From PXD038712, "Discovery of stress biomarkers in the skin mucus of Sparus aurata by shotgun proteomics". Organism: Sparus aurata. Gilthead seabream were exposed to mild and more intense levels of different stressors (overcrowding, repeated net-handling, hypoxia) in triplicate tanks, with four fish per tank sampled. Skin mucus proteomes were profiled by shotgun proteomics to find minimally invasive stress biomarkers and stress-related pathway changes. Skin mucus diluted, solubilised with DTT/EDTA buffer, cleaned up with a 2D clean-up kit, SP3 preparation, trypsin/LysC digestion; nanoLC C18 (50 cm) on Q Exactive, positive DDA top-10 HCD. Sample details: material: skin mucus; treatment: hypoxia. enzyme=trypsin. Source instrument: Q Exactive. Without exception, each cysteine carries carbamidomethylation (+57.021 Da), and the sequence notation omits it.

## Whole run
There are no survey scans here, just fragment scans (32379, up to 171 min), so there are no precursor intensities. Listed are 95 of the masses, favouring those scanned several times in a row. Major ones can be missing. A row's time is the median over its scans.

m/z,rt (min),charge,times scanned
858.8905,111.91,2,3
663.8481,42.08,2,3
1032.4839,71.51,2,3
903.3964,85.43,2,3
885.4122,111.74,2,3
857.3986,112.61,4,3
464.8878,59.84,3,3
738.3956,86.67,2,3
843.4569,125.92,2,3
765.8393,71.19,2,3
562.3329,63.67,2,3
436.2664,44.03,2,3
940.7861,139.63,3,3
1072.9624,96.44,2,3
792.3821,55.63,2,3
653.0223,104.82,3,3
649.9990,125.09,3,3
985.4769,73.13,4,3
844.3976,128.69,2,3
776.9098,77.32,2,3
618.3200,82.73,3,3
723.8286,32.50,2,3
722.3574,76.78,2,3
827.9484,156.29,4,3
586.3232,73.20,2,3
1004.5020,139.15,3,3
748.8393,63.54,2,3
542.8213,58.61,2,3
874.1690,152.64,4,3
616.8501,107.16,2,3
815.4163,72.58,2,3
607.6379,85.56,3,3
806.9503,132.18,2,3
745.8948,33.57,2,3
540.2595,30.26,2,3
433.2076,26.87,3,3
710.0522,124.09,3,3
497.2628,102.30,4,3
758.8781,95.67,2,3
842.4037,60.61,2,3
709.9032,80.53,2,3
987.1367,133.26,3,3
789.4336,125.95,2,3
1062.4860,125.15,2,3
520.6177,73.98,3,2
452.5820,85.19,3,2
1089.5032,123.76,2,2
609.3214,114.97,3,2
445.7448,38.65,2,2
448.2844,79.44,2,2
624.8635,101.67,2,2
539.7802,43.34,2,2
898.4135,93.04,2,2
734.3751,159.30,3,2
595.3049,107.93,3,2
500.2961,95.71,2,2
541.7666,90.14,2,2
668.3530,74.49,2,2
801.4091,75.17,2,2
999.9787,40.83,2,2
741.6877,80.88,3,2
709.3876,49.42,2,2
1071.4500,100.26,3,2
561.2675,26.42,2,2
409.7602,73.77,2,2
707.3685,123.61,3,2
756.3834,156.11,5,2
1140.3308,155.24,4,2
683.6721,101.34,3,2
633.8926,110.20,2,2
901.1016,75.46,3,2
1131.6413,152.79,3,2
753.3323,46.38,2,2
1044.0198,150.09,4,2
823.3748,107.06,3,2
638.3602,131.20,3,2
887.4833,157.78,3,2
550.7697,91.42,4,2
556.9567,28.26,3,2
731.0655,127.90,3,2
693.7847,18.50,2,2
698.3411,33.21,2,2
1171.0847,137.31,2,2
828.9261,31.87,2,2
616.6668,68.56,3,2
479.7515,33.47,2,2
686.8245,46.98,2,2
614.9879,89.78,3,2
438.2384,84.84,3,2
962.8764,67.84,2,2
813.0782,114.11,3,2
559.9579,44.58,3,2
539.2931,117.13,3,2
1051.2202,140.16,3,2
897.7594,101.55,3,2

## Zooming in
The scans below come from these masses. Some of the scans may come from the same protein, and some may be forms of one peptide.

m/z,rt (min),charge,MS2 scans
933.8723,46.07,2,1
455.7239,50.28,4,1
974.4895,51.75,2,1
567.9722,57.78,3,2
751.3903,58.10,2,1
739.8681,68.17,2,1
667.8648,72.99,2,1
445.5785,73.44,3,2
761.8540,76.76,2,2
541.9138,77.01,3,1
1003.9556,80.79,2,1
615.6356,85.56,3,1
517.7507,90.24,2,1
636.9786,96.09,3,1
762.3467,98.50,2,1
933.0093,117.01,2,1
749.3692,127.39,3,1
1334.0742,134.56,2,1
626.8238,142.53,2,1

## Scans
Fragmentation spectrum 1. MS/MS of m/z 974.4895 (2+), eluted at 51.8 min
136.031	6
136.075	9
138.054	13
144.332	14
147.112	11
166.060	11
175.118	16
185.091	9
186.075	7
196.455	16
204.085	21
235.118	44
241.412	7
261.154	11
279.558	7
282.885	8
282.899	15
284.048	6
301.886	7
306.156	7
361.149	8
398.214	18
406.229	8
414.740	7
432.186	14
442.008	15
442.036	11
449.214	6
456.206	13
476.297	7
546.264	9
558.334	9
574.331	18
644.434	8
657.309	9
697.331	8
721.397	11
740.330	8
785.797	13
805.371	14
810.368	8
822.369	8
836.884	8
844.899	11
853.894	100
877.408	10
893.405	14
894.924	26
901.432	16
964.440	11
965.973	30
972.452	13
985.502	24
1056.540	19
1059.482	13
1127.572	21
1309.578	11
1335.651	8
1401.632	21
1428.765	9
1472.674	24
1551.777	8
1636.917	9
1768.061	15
Peak identities: y16²⁺ 853.894, precursor-NH3²⁺ 965.973, y14 1472.674, y13 1401.632, y3 398.214, b17²⁺ 901.432, y15²⁺ 805.371, y9 1059.482, y8 972.452, y1 147.112, y2 261.154, y5 657.309, b4 476.297, int PHA 306.156
Rank 1: KLPHAGGEVSLSDMQHNK, almost certain

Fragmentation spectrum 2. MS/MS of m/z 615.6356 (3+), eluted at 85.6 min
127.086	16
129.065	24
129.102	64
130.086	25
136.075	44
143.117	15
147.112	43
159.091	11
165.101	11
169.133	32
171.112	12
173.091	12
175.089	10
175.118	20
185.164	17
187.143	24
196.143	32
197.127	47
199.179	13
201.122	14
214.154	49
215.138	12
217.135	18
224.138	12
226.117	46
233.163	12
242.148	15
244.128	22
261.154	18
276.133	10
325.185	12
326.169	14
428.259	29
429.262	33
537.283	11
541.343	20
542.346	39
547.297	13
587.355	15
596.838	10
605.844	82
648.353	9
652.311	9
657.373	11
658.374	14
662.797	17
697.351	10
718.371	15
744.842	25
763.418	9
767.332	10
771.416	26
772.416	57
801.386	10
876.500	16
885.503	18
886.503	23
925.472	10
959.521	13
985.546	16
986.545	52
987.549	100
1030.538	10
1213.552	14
Peak identities: y1-H2O 129.102, b3-H2O 226.117, y1 147.112, y12²⁺ 744.842, y1-NH3 130.086, b3 244.128, y2 261.154, y11-NH3²⁺ 662.797, y10 1213.552, imm. W 159.091, y13²⁺ 801.386
Rank 1: GSVIFQGTDHIDQWNK, highly likely

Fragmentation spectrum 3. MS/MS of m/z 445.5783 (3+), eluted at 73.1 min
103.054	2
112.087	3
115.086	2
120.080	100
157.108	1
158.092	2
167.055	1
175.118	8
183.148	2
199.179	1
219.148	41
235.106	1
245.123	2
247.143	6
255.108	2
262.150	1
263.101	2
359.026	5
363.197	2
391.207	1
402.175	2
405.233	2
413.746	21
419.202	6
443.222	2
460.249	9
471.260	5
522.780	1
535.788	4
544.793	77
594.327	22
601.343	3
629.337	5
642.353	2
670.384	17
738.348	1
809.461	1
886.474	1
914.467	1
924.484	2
Peak identities: imm. F 120.080, y9²⁺ 544.793, a2 219.148, y10²⁺ 594.327, y7²⁺ 413.746, y6 670.384, y4 460.249, y1 175.118, int FDR 419.202, b2 247.143, y8²⁺ 471.260, y9-H2O²⁺ 535.788, imm. R-NH3 112.087, y7-NH3²⁺ 405.233, y4-NH3 443.222, y1-NH3 158.092, y8-NH3 924.484, y2-NH3 245.123, int FD 263.101, y3 363.197, int FD-CO 235.106, y7-NH3 809.461, y1-H2O 157.108, y2 262.150
Rank 1: FVFDRPLPTSR, almost certain

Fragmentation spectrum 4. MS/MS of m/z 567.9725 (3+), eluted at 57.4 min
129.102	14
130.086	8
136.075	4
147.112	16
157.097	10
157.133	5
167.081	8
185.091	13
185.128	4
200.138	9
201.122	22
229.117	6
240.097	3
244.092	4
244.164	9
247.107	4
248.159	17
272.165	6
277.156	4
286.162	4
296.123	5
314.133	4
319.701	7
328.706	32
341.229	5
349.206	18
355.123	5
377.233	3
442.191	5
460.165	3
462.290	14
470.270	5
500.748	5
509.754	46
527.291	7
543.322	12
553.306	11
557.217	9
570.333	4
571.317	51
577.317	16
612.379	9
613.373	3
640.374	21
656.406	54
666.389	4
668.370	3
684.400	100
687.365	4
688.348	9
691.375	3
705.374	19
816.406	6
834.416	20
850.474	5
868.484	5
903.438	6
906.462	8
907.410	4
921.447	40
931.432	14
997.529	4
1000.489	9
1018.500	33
Peak identities: b6 684.400, a6 656.406, b5 571.317, y9²⁺ 509.754, y8 921.447, y9 1018.500, int DL-CO 201.122, y7 834.416, y6 705.374, y3 349.206, y2 248.159, y1 147.112, y5 577.317, y4 462.290, y1-H2O 129.102, int PS 185.091, a5 543.322, b5-H2O 553.306, int PS-CO 157.097, y6-NH3 688.348, y9-H2O 1000.489, int PSEQD 557.217, int PS-H2O 167.081, y1-NH3 130.086, y7-H2O 816.406, y8-H2O 903.438, int DL 229.117, b8 868.484, int PSE-H2O 296.123, a2 157.133, y9-H2O²⁺ 500.748, b4 470.270, int PSEQ 442.191, b3 341.229, b8-H2O 850.474, b6-H2O 666.389, b9 997.529, b5²⁺ 286.162, int PSE 314.133, b5-H2O²⁺ 277.156, y6-H2O 687.365, int QD 244.092, b2 185.128, int SEQD 460.165
Rank 1: ALRETLPSEQDLTTK, almost certain

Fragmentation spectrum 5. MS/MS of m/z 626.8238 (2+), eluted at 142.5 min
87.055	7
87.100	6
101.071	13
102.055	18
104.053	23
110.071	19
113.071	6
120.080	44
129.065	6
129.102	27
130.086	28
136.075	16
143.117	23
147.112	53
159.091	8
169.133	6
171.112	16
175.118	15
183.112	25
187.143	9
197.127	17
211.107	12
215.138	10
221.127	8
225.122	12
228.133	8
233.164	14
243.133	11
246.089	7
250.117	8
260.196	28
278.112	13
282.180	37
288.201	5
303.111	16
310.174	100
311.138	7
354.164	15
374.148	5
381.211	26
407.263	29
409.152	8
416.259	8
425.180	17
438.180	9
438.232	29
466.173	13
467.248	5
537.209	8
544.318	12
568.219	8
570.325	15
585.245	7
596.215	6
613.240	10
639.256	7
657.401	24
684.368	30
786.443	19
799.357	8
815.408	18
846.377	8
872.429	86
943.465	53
Peak identities: b3 310.174, y7 872.429, y1 147.112, y8 943.465, imm. F 120.080, a3 282.180, y5 684.368, b5 438.232, y3 407.263, y1-NH3 130.086, y2 260.196, y1-H2O 129.102, b4 381.211, a2 183.112, int VA-CO 143.117, imm. M 104.053, y6 815.408, int NYF 425.180, int GMN 303.111, imm. Y 136.075, int VA 171.112, y4 570.325, imm. Q 101.071, int NY 278.112, int GMNY 466.173, b2 211.107, int VAG 228.133, int NY-CO 250.117, b8 846.377, int MNY 409.152, int MN 246.089, imm. N 87.055, int YF 311.138, int AG 129.065, int AGMN 374.148
Rank 1: (pyro)-QVVAGMNYFIK, almost certain

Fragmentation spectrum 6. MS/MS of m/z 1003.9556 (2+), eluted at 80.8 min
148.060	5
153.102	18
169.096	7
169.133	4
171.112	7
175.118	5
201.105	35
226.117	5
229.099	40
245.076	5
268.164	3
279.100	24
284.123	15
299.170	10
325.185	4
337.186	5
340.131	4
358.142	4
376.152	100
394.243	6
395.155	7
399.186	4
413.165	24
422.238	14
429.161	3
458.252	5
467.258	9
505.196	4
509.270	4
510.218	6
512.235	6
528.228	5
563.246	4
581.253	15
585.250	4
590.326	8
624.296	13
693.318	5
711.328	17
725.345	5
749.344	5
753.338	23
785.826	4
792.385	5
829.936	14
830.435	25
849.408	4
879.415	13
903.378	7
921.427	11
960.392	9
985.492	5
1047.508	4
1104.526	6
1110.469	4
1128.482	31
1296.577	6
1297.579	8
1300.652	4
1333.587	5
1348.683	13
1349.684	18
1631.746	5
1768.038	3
Peak identities: y3 376.152, int PM 229.099, int PM-CO 201.105, y11 1128.482, y2 279.100, int PADE 413.165, b2-H2O 153.102, b7 711.328, int PADEPA 581.253, int PAD 284.123, int PAGPV 422.238, b9 879.415, b3 299.170, y9 960.392, b5 467.258, y13 isotope 1297.579, int PA 169.096, y8 903.378, b2 171.112, y13 1296.577, int PADEP 510.218, b12 1104.526, b7-H2O 693.318, int QP 226.117, int PAPA 337.186, y1 148.060, int PVSDE 528.228, b17 1631.746, int DE 245.076, b14 1300.652, int AGPV 325.185, b11 1047.508, int PAGPVS 509.270, y11-H2O 1110.469, y3-H2O 358.142, int PVSD 399.186, y4 505.196, int SDEP 429.161
Rank 1: VAQPADEPAPAGPVSDEPME, almost certain

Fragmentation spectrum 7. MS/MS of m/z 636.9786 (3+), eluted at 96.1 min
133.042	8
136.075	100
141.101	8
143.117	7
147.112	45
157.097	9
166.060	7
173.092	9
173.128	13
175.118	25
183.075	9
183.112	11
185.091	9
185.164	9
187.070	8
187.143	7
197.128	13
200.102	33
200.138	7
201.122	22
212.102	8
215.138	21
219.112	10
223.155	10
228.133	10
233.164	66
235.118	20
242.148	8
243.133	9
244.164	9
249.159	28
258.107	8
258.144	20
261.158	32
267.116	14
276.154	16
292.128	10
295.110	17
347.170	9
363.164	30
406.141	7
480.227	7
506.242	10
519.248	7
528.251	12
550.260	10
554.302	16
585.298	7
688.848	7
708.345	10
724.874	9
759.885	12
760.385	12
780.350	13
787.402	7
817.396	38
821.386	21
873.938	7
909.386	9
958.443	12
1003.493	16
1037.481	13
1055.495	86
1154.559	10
Peak identities: imm. Y 136.075, y9 1055.495, a2 233.164, y1 147.112, int AQ 200.102, b2 261.158, int AQY 363.164, int SL 201.122, y7 821.386, int PH 235.118, y2-H2O 258.144, int YM 295.110, y2 276.154, int YM-CO 267.116, y9-H2O 1037.481, int SL-CO 173.128, int VP 197.128, y13-NH3²⁺ 780.350, y9²⁺ 528.251, y8 958.443, int SL-H2O 183.112, int FA 219.112, y10 1154.559, y4 506.242, int QY 292.128, int PHSLD 550.260, int FAQ 347.170, y9-H2O²⁺ 519.248
Rank 1: IFAQYMVPHSLDTEEK with an M+1 precursor, almost certain

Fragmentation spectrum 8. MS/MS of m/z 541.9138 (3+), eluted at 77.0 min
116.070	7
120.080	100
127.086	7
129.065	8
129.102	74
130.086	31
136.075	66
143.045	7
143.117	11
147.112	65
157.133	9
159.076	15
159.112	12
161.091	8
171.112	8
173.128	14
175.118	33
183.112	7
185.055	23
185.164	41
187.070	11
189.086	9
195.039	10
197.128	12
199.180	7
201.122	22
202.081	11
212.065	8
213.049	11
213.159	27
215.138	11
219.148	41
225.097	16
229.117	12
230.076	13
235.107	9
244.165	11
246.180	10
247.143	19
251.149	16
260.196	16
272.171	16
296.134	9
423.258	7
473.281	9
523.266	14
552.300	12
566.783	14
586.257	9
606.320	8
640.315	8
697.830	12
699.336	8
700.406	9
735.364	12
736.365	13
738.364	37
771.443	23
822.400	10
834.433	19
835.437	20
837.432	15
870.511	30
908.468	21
Peak identities: imm. F 120.080, y1-H2O 129.102, imm. Y 136.075, y1 147.112, y6 738.364, y1-NH3 130.086, y8 908.468, y2 260.196, y7 837.432, y9²⁺ 523.266, y10²⁺ 566.783, b2 230.076, y4 552.300, y12²⁺ 697.830, b2-NH3 213.049, a2 202.081, int SHA 296.134, b2-H2O 212.065, y11²⁺ 640.315, y3 423.258
Rank 1: DNDFSHAVGEEYLK, almost certain

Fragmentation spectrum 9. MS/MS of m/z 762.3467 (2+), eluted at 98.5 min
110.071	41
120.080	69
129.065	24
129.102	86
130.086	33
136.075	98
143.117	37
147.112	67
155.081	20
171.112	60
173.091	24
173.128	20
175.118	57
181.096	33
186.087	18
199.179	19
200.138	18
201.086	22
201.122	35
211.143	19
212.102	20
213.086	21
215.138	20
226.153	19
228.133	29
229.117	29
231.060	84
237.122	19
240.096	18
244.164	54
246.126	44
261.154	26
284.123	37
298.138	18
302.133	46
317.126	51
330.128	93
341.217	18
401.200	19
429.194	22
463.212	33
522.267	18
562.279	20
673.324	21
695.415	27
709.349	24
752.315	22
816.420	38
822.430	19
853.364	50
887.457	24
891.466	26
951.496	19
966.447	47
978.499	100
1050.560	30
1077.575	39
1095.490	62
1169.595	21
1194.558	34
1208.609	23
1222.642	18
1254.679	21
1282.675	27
Peak identities: b3 330.128, y1-H2O 129.102, b2 231.060, imm. F 120.080, y1 147.112, y9 1095.490, y7 853.364, y8 966.447, a3 302.133, y10 1194.558, y1-NH3 130.086, y2 261.154, b4 429.194, y6 752.315, a4 401.200, y4 522.267
Rank 1: N(deam)DVVELTDDNFNK, almost certain

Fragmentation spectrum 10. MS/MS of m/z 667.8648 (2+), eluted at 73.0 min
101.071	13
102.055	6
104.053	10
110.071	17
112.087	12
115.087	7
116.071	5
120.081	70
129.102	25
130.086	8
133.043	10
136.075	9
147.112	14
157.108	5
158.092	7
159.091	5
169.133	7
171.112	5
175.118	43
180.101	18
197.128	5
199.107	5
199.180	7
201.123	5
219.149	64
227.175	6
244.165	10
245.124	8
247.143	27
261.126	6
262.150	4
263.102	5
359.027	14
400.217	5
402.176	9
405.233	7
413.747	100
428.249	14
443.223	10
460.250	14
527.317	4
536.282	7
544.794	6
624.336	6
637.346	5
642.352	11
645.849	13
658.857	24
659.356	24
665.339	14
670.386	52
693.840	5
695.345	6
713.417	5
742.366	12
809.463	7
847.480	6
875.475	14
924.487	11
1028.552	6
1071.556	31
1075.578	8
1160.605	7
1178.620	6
The same neutral mass as scan 3, in a different charge state and at about the same time. Recurring here: scan 3's b2, y1, y2, y4, y6, y7²⁺ and y9²⁺.
Peak identities: y7²⁺ 413.747, imm. F 120.081, a2 219.149, y6 670.386, y1 175.118, y9-NH3 1071.556, b2 247.143, precursor-H2O²⁺ isotope 659.356, precursor-H2O²⁺ 658.857, y4 460.250, b5 665.339, b7 875.475, imm. R-NH3 112.087, y8-NH3 924.487, y4-NH3 443.223, y2-NH3 245.124, y7-NH3 809.463, y9-NH3²⁺ 536.282, y1-NH3 158.092, y7-NH3²⁺ 405.233, b10 1160.605, a7 847.480, y9²⁺ 544.794, int PT 199.107, y1-H2O 157.108, int PT-CO 171.112, a5 637.346, int FD 263.102, y2 262.150
Rank 1: FVFDRPLPTSR, almost certain

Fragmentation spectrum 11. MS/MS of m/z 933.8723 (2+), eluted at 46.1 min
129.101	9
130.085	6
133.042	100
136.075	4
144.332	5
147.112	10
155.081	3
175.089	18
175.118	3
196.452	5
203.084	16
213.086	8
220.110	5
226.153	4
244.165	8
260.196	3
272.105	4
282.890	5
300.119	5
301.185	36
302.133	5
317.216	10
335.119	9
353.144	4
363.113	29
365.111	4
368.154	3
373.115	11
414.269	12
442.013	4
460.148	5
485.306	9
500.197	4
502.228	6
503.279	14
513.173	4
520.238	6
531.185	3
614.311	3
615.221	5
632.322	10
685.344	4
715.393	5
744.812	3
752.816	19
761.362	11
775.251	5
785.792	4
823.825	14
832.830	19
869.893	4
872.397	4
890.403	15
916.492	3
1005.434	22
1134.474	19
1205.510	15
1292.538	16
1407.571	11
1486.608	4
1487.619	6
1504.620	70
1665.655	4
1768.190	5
Peak identities: imm. C(cam) 133.042, y14 1504.620, b3 363.113, y9 1005.434, y14²⁺ 752.816, y15²⁺ 832.830, y10 1134.474, a2 175.089, b2 203.084, y12 1292.538, y11 1205.510, y8 890.403, y15-H2O²⁺ 823.825, y5 503.279, int CPD 373.115, y13 1407.571, y7 761.362, y6 632.322, y3 317.216, y1 147.112, y1-H2O 129.101, a3 335.119, int PD 213.086, y1-NH3 130.085, y14-H2O isotope 1487.619, int CPDS 460.148, int PDS 300.119, int PDSAED 615.221, y8-H2O 872.397, y14-H2O 1486.608, int PDSAE 500.197, y2 260.196, y6-H2O 614.311
Rank 1: AMCPDSAEDEEEGEGLK, almost certain

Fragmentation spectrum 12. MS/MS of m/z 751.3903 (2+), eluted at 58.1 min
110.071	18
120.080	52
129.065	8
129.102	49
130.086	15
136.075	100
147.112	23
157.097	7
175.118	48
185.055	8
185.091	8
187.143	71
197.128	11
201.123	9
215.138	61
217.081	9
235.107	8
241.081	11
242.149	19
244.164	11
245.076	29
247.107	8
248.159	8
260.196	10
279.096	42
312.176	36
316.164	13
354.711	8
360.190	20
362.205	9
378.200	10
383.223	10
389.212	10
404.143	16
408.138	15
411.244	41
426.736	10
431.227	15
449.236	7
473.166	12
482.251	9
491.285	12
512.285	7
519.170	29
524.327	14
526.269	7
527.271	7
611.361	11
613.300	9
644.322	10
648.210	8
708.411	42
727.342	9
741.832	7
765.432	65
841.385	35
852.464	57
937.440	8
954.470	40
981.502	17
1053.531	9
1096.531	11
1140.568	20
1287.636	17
Peak identities: a2 187.143, b2 215.138, imm. F 120.080, y1-H2O 129.102, y8 954.470, y7 841.385, y1 147.112, y10 1140.568, imm. H 110.071, y11 1287.636, y1-NH3 130.086, b4-H2O 431.227, b10-NH3 1096.531, b2-H2O 197.128, y3 389.212, y11²⁺ 644.322, y9 1053.531, b3 362.205, y6 727.342, y5 613.300, y8-NH3 937.440, b4 449.236, y9²⁺ 527.271, y4 526.269
Rank 1: TLFSVINNSHNQK, almost certain

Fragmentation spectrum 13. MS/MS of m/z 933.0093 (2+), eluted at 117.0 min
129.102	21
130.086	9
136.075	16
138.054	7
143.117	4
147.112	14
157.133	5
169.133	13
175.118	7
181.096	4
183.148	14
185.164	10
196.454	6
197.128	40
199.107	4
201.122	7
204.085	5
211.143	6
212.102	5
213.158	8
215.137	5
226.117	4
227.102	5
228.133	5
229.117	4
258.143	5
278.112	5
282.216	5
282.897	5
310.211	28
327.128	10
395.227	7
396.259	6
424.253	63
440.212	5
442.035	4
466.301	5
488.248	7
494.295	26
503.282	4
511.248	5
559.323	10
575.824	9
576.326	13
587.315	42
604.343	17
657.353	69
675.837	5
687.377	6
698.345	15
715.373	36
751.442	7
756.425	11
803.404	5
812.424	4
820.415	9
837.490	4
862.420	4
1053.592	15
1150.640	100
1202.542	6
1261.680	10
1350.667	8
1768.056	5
Peak identities: no assignments
Rank 1: unassigned

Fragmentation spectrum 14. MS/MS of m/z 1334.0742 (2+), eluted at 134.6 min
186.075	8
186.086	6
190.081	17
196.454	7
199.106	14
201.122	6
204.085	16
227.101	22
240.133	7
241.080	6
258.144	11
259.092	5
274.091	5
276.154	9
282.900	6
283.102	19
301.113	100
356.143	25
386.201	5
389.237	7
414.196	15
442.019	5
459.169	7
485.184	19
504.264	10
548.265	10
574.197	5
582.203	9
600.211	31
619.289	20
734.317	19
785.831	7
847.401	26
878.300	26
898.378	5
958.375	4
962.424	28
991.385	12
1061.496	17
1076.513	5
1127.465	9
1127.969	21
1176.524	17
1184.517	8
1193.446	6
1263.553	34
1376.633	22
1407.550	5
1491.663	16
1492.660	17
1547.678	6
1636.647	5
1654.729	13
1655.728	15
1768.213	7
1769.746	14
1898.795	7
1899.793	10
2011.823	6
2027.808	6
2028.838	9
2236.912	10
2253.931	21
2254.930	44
Peak identities: b3 301.113, y19 isotope 2254.930, y11 1263.553, int PEEED 600.211, y8 962.424, y7 847.401, int PEE 356.143, int PE 227.101, y12 1376.633, y19²⁺ isotope 1127.969, y19 2253.931, y5 619.289, int PEEE 485.184, y6 734.317, b3-H2O 283.102, y10 1176.524, y13 isotope 1492.660, y9 1061.496, y13 1491.663, b4 414.196, y14 isotope 1655.728, y15 1769.746, int PE-CO 199.106, y14 1654.729, y2-H2O 258.144, y16 isotope 1899.793, y4 504.264, y19-NH3 2236.912, y19²⁺ 1127.465, y2 276.154, y16 1898.795, int DLDD 459.169, y3 389.237, int LS 201.122, int GQ 186.086, int EE-H2O 241.080, a4 386.201, b8 898.378, int EE 259.092
Rank 1: DGQLPEEEDYDLSDVDLDDDLEK, almost certain

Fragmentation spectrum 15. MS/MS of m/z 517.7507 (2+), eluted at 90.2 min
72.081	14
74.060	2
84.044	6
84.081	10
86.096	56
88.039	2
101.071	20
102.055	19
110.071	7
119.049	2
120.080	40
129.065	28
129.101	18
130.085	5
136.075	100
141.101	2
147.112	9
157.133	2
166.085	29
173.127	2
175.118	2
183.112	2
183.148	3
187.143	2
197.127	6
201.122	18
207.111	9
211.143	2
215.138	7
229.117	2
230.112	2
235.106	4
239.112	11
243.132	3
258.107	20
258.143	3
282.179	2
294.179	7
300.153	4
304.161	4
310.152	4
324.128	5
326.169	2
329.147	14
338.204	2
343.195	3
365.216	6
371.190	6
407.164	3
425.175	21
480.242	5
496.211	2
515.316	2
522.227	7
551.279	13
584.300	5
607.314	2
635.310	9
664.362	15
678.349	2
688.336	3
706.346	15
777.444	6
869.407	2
Peak identities: imm. Y 136.075, imm. L/I 86.096, imm. F 120.080, y1 166.085, b4 425.175, b7 706.346, y2 329.147, b2 239.112, int AY-CO 207.111, b6 635.310, imm. H 110.071, b5 522.227, int HAD 324.128, b3 310.152, int AY 235.106, b7-H2O 688.336, int PI-CO 183.148, b4-H2O 407.164, imm. D 88.039, a6 607.314, a7 678.349, int DPI 326.169, a1 74.060, b8 869.407, int PI 211.143, int PIA 282.179
Rank 1: THADPIAYF, almost certain
Probably mixed in: GAEILADAFK [z=2] - b2 129.065, y1 147.112, b3 258.107, y2 294.179, y3 365.216, b4 371.190, y4 480.242, y5 551.279, y6 664.362, y7 777.444

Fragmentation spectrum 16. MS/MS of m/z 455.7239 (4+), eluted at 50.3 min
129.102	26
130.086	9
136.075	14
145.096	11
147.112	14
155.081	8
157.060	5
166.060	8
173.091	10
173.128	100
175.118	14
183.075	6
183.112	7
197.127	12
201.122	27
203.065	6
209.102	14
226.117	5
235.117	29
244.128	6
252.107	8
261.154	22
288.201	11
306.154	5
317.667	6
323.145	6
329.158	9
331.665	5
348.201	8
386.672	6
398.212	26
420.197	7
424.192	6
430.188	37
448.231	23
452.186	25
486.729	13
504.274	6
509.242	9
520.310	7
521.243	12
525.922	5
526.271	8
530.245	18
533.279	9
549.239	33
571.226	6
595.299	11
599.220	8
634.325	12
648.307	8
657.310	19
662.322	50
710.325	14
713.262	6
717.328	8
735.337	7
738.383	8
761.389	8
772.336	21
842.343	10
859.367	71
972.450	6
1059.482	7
Relative to scan 1, this peptide measures about 128.10 Da lighter. Recurring here: scan 1's y1, y2, y3, y5, y8 and y9. Moved by the same mass: that scan's b4 to 348.201 (b3 here).
Peak identities: int SL-CO 173.128, y7 859.367, b7 662.322, y7²⁺ 430.188, int PHAGGE 549.239, int PH 235.117, int SL 201.122, y1-H2O 129.102, y3 398.212, y2 261.154, y6 772.336, y5 657.310, y9²⁺ 530.245, int HA 209.102, y1 147.112, y8²⁺ 486.729, a7 634.325, y9-H2O²⁺ 521.243, y7-NH3 842.343, b6 533.279, y4-NH3 509.242, y5²⁺ 329.158, y1-NH3 130.086, y4 526.271, b3 348.201, b8 761.389, int HN 252.107, y9 1059.482, int PHAGG 420.197, int SL-H2O 183.112, int SD 203.065, y2-NH3 244.128, y8 972.450, y6²⁺ 386.672, int HAGG 323.145, b7²⁺ 331.665, int PHA 306.154
Rank 1: LPHAGGEVSLSDMQHNK, almost certain

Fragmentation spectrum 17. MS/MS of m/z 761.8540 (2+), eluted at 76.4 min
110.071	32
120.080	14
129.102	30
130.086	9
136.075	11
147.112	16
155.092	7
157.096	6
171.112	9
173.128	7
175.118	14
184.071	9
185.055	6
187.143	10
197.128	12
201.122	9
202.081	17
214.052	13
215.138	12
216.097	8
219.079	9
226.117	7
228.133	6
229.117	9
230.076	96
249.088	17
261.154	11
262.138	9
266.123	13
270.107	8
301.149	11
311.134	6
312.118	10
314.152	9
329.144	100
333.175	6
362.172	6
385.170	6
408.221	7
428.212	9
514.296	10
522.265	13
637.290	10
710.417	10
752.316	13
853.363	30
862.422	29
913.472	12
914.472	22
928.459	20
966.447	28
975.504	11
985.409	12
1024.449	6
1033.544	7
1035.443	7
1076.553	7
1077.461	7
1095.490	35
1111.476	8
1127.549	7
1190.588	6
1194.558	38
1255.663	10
Compared with scan 9, the neutral mass is about 0.99 Da lighter. Recurring here: scan 9's y1, y2, y4, y6, y7, y8, y9 and y10. Moved by the same mass: that scan's b2 to 230.076, b3 to 329.144, b4 to 428.212.
Peak identities: b3 329.144, b2 230.076, y10 1194.558, y9 1095.490, y7 853.363, y1-H2O 129.102, y8 966.447, a2 202.081, y1 147.112, imm. F 120.080, y4 522.265, y6 752.316, int LT 215.138, int LT-H2O 197.128, y2 261.154, a3 301.149, y5 637.290, b3-NH3 312.118, int LT-CO 187.143, int VE 229.117, b4 428.212, int VE-CO 201.122, y1-NH3 130.086, y3 408.221, b3-H2O 311.134
Rank 1: NDVVELTDDNFNK, almost certain

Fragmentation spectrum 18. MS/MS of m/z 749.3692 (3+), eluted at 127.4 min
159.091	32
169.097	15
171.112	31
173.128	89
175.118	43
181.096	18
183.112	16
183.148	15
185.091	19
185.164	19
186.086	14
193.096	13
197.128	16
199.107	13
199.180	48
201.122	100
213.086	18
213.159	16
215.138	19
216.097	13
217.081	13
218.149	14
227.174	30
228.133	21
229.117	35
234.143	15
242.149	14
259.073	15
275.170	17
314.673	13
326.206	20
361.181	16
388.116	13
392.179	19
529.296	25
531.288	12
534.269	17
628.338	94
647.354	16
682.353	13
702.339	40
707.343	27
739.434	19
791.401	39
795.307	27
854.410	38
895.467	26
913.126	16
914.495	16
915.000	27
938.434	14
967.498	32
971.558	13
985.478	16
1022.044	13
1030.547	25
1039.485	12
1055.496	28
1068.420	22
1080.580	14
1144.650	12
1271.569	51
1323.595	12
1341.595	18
Peak identities: no assignments
Rank 1: none found

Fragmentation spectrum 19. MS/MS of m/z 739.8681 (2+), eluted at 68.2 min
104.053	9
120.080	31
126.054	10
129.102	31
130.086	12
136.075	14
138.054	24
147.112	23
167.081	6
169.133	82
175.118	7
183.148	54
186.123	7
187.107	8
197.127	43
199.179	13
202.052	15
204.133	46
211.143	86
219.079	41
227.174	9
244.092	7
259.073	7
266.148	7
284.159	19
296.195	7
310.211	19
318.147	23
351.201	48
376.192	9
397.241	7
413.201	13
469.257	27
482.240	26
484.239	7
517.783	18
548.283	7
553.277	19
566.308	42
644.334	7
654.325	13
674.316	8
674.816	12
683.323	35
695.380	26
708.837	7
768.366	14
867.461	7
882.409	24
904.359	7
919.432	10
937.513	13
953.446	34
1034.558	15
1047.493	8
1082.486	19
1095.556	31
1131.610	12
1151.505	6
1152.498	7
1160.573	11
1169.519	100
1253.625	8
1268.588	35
Peak identities: y11 1169.519, b2 211.143, int PV-CO 169.133, a2 183.148, y3 351.201, y2 204.133, int PV 197.127, y13²⁺ 683.323, y12 1268.588, y9 953.446, imm. F 120.080, y1-H2O 129.102, y4 482.240, y8 882.409, y1 147.112, int PVS 284.159, y10 1082.486, y5 553.277, b3 310.211, y7 768.366, y6 654.325, int PVSE 413.201, y1-NH3 130.086, y13-NH3²⁺ 674.816, imm. M 104.053, y2-NH3 187.107, y13-H2O²⁺ 674.316, int PVS-H2O 266.148, y2-H2O 186.123, y11-NH3 1152.498, int PVSEA 484.239, b4 397.241, y11-H2O 1151.505
Rank 1: LPVSEANNTAMFGK, almost certain

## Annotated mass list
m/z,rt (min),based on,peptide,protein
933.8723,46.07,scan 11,AMCPDSAEDEEEGEGLK,PH and SEC7 domain-containing protein 3-like (A0A671YNU8)
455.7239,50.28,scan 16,LPHAGGEVSLSDMQHNK,Cystatin-B (A0A671WCN9)
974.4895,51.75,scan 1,KLPHAGGEVSLSDMQHNK,Cystatin-B (A0A671WCN9)
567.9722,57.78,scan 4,ALRETLPSEQDLTTK,PSMA1
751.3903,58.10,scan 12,TLFSVINNSHNQK,PDS5A
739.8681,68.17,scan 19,LPVSEANNTAMFGK,PDS5A
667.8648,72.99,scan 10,FVFDRPLPTSR,PSMA1
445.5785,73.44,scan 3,FVFDRPLPTSR,PSMA1
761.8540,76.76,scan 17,NDVVELTDDNFNK,PDIA6
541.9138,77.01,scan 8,DNDFSHAVGEEYLK,PH and SEC7 domain-containing protein 3-like (A0A671YNU8)
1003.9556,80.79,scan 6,VAQPADEPAPAGPVSDEPME,PSMA1
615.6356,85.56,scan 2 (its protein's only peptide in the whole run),GSVIFQGTDHIDQWNK,MAPK9 (rests on one peptide)
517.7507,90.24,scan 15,THADPIAYF,Cystatin-B (A0A671WCN9)
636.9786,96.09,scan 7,IFAQYMVPHSLDTEEK with an M+1 precursor,PDS5A
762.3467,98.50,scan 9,N(deam)DVVELTDDNFNK,PDIA6
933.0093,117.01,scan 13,unknown,-
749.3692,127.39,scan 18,unknown,-
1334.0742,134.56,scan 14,DGQLPEEEDYDLSDVDLDDDLEK,PDIA6
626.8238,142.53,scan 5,(pyro)-QVVAGMNYFIK,Cystatin-B (A0A671WCN9)

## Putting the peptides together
- Scans 1, 5, 15 and 16: 4 peptides of Cystatin-B (LOC115570104, A0A671WCN9). These scans cover residues 48-58 and 74-100 of its 100 residues.
- Scans 3, 4, 6 and 10: 3 peptides of Proteasome subunit alpha type (PSMA1, A0A671YN64). These scans cover residues 101-111, 198-212 and 248-267 of its 268 residues.
- Scans 7, 12 and 19: 3 peptides of PDS5 cohesin associated factor A (PDS5A, A0A671TFZ7). These scans cover residues 162-174, 460-475 and 517-530 of its 1367 residues.
- Scans 8 and 11: 2 peptides of PH and SEC7 domain-containing protein 3-like (LOC115592823, A0A671YNU8). These scans cover residues 648-661 and 1040-1056 of its 1098 residues.
- Scans 9, 14 and 17: 2 peptides of Protein disulfide-isomerase A6 (PDIA6, A0A671WDS1). These scans cover residues 165-177 and 421-443 of its 446 residues.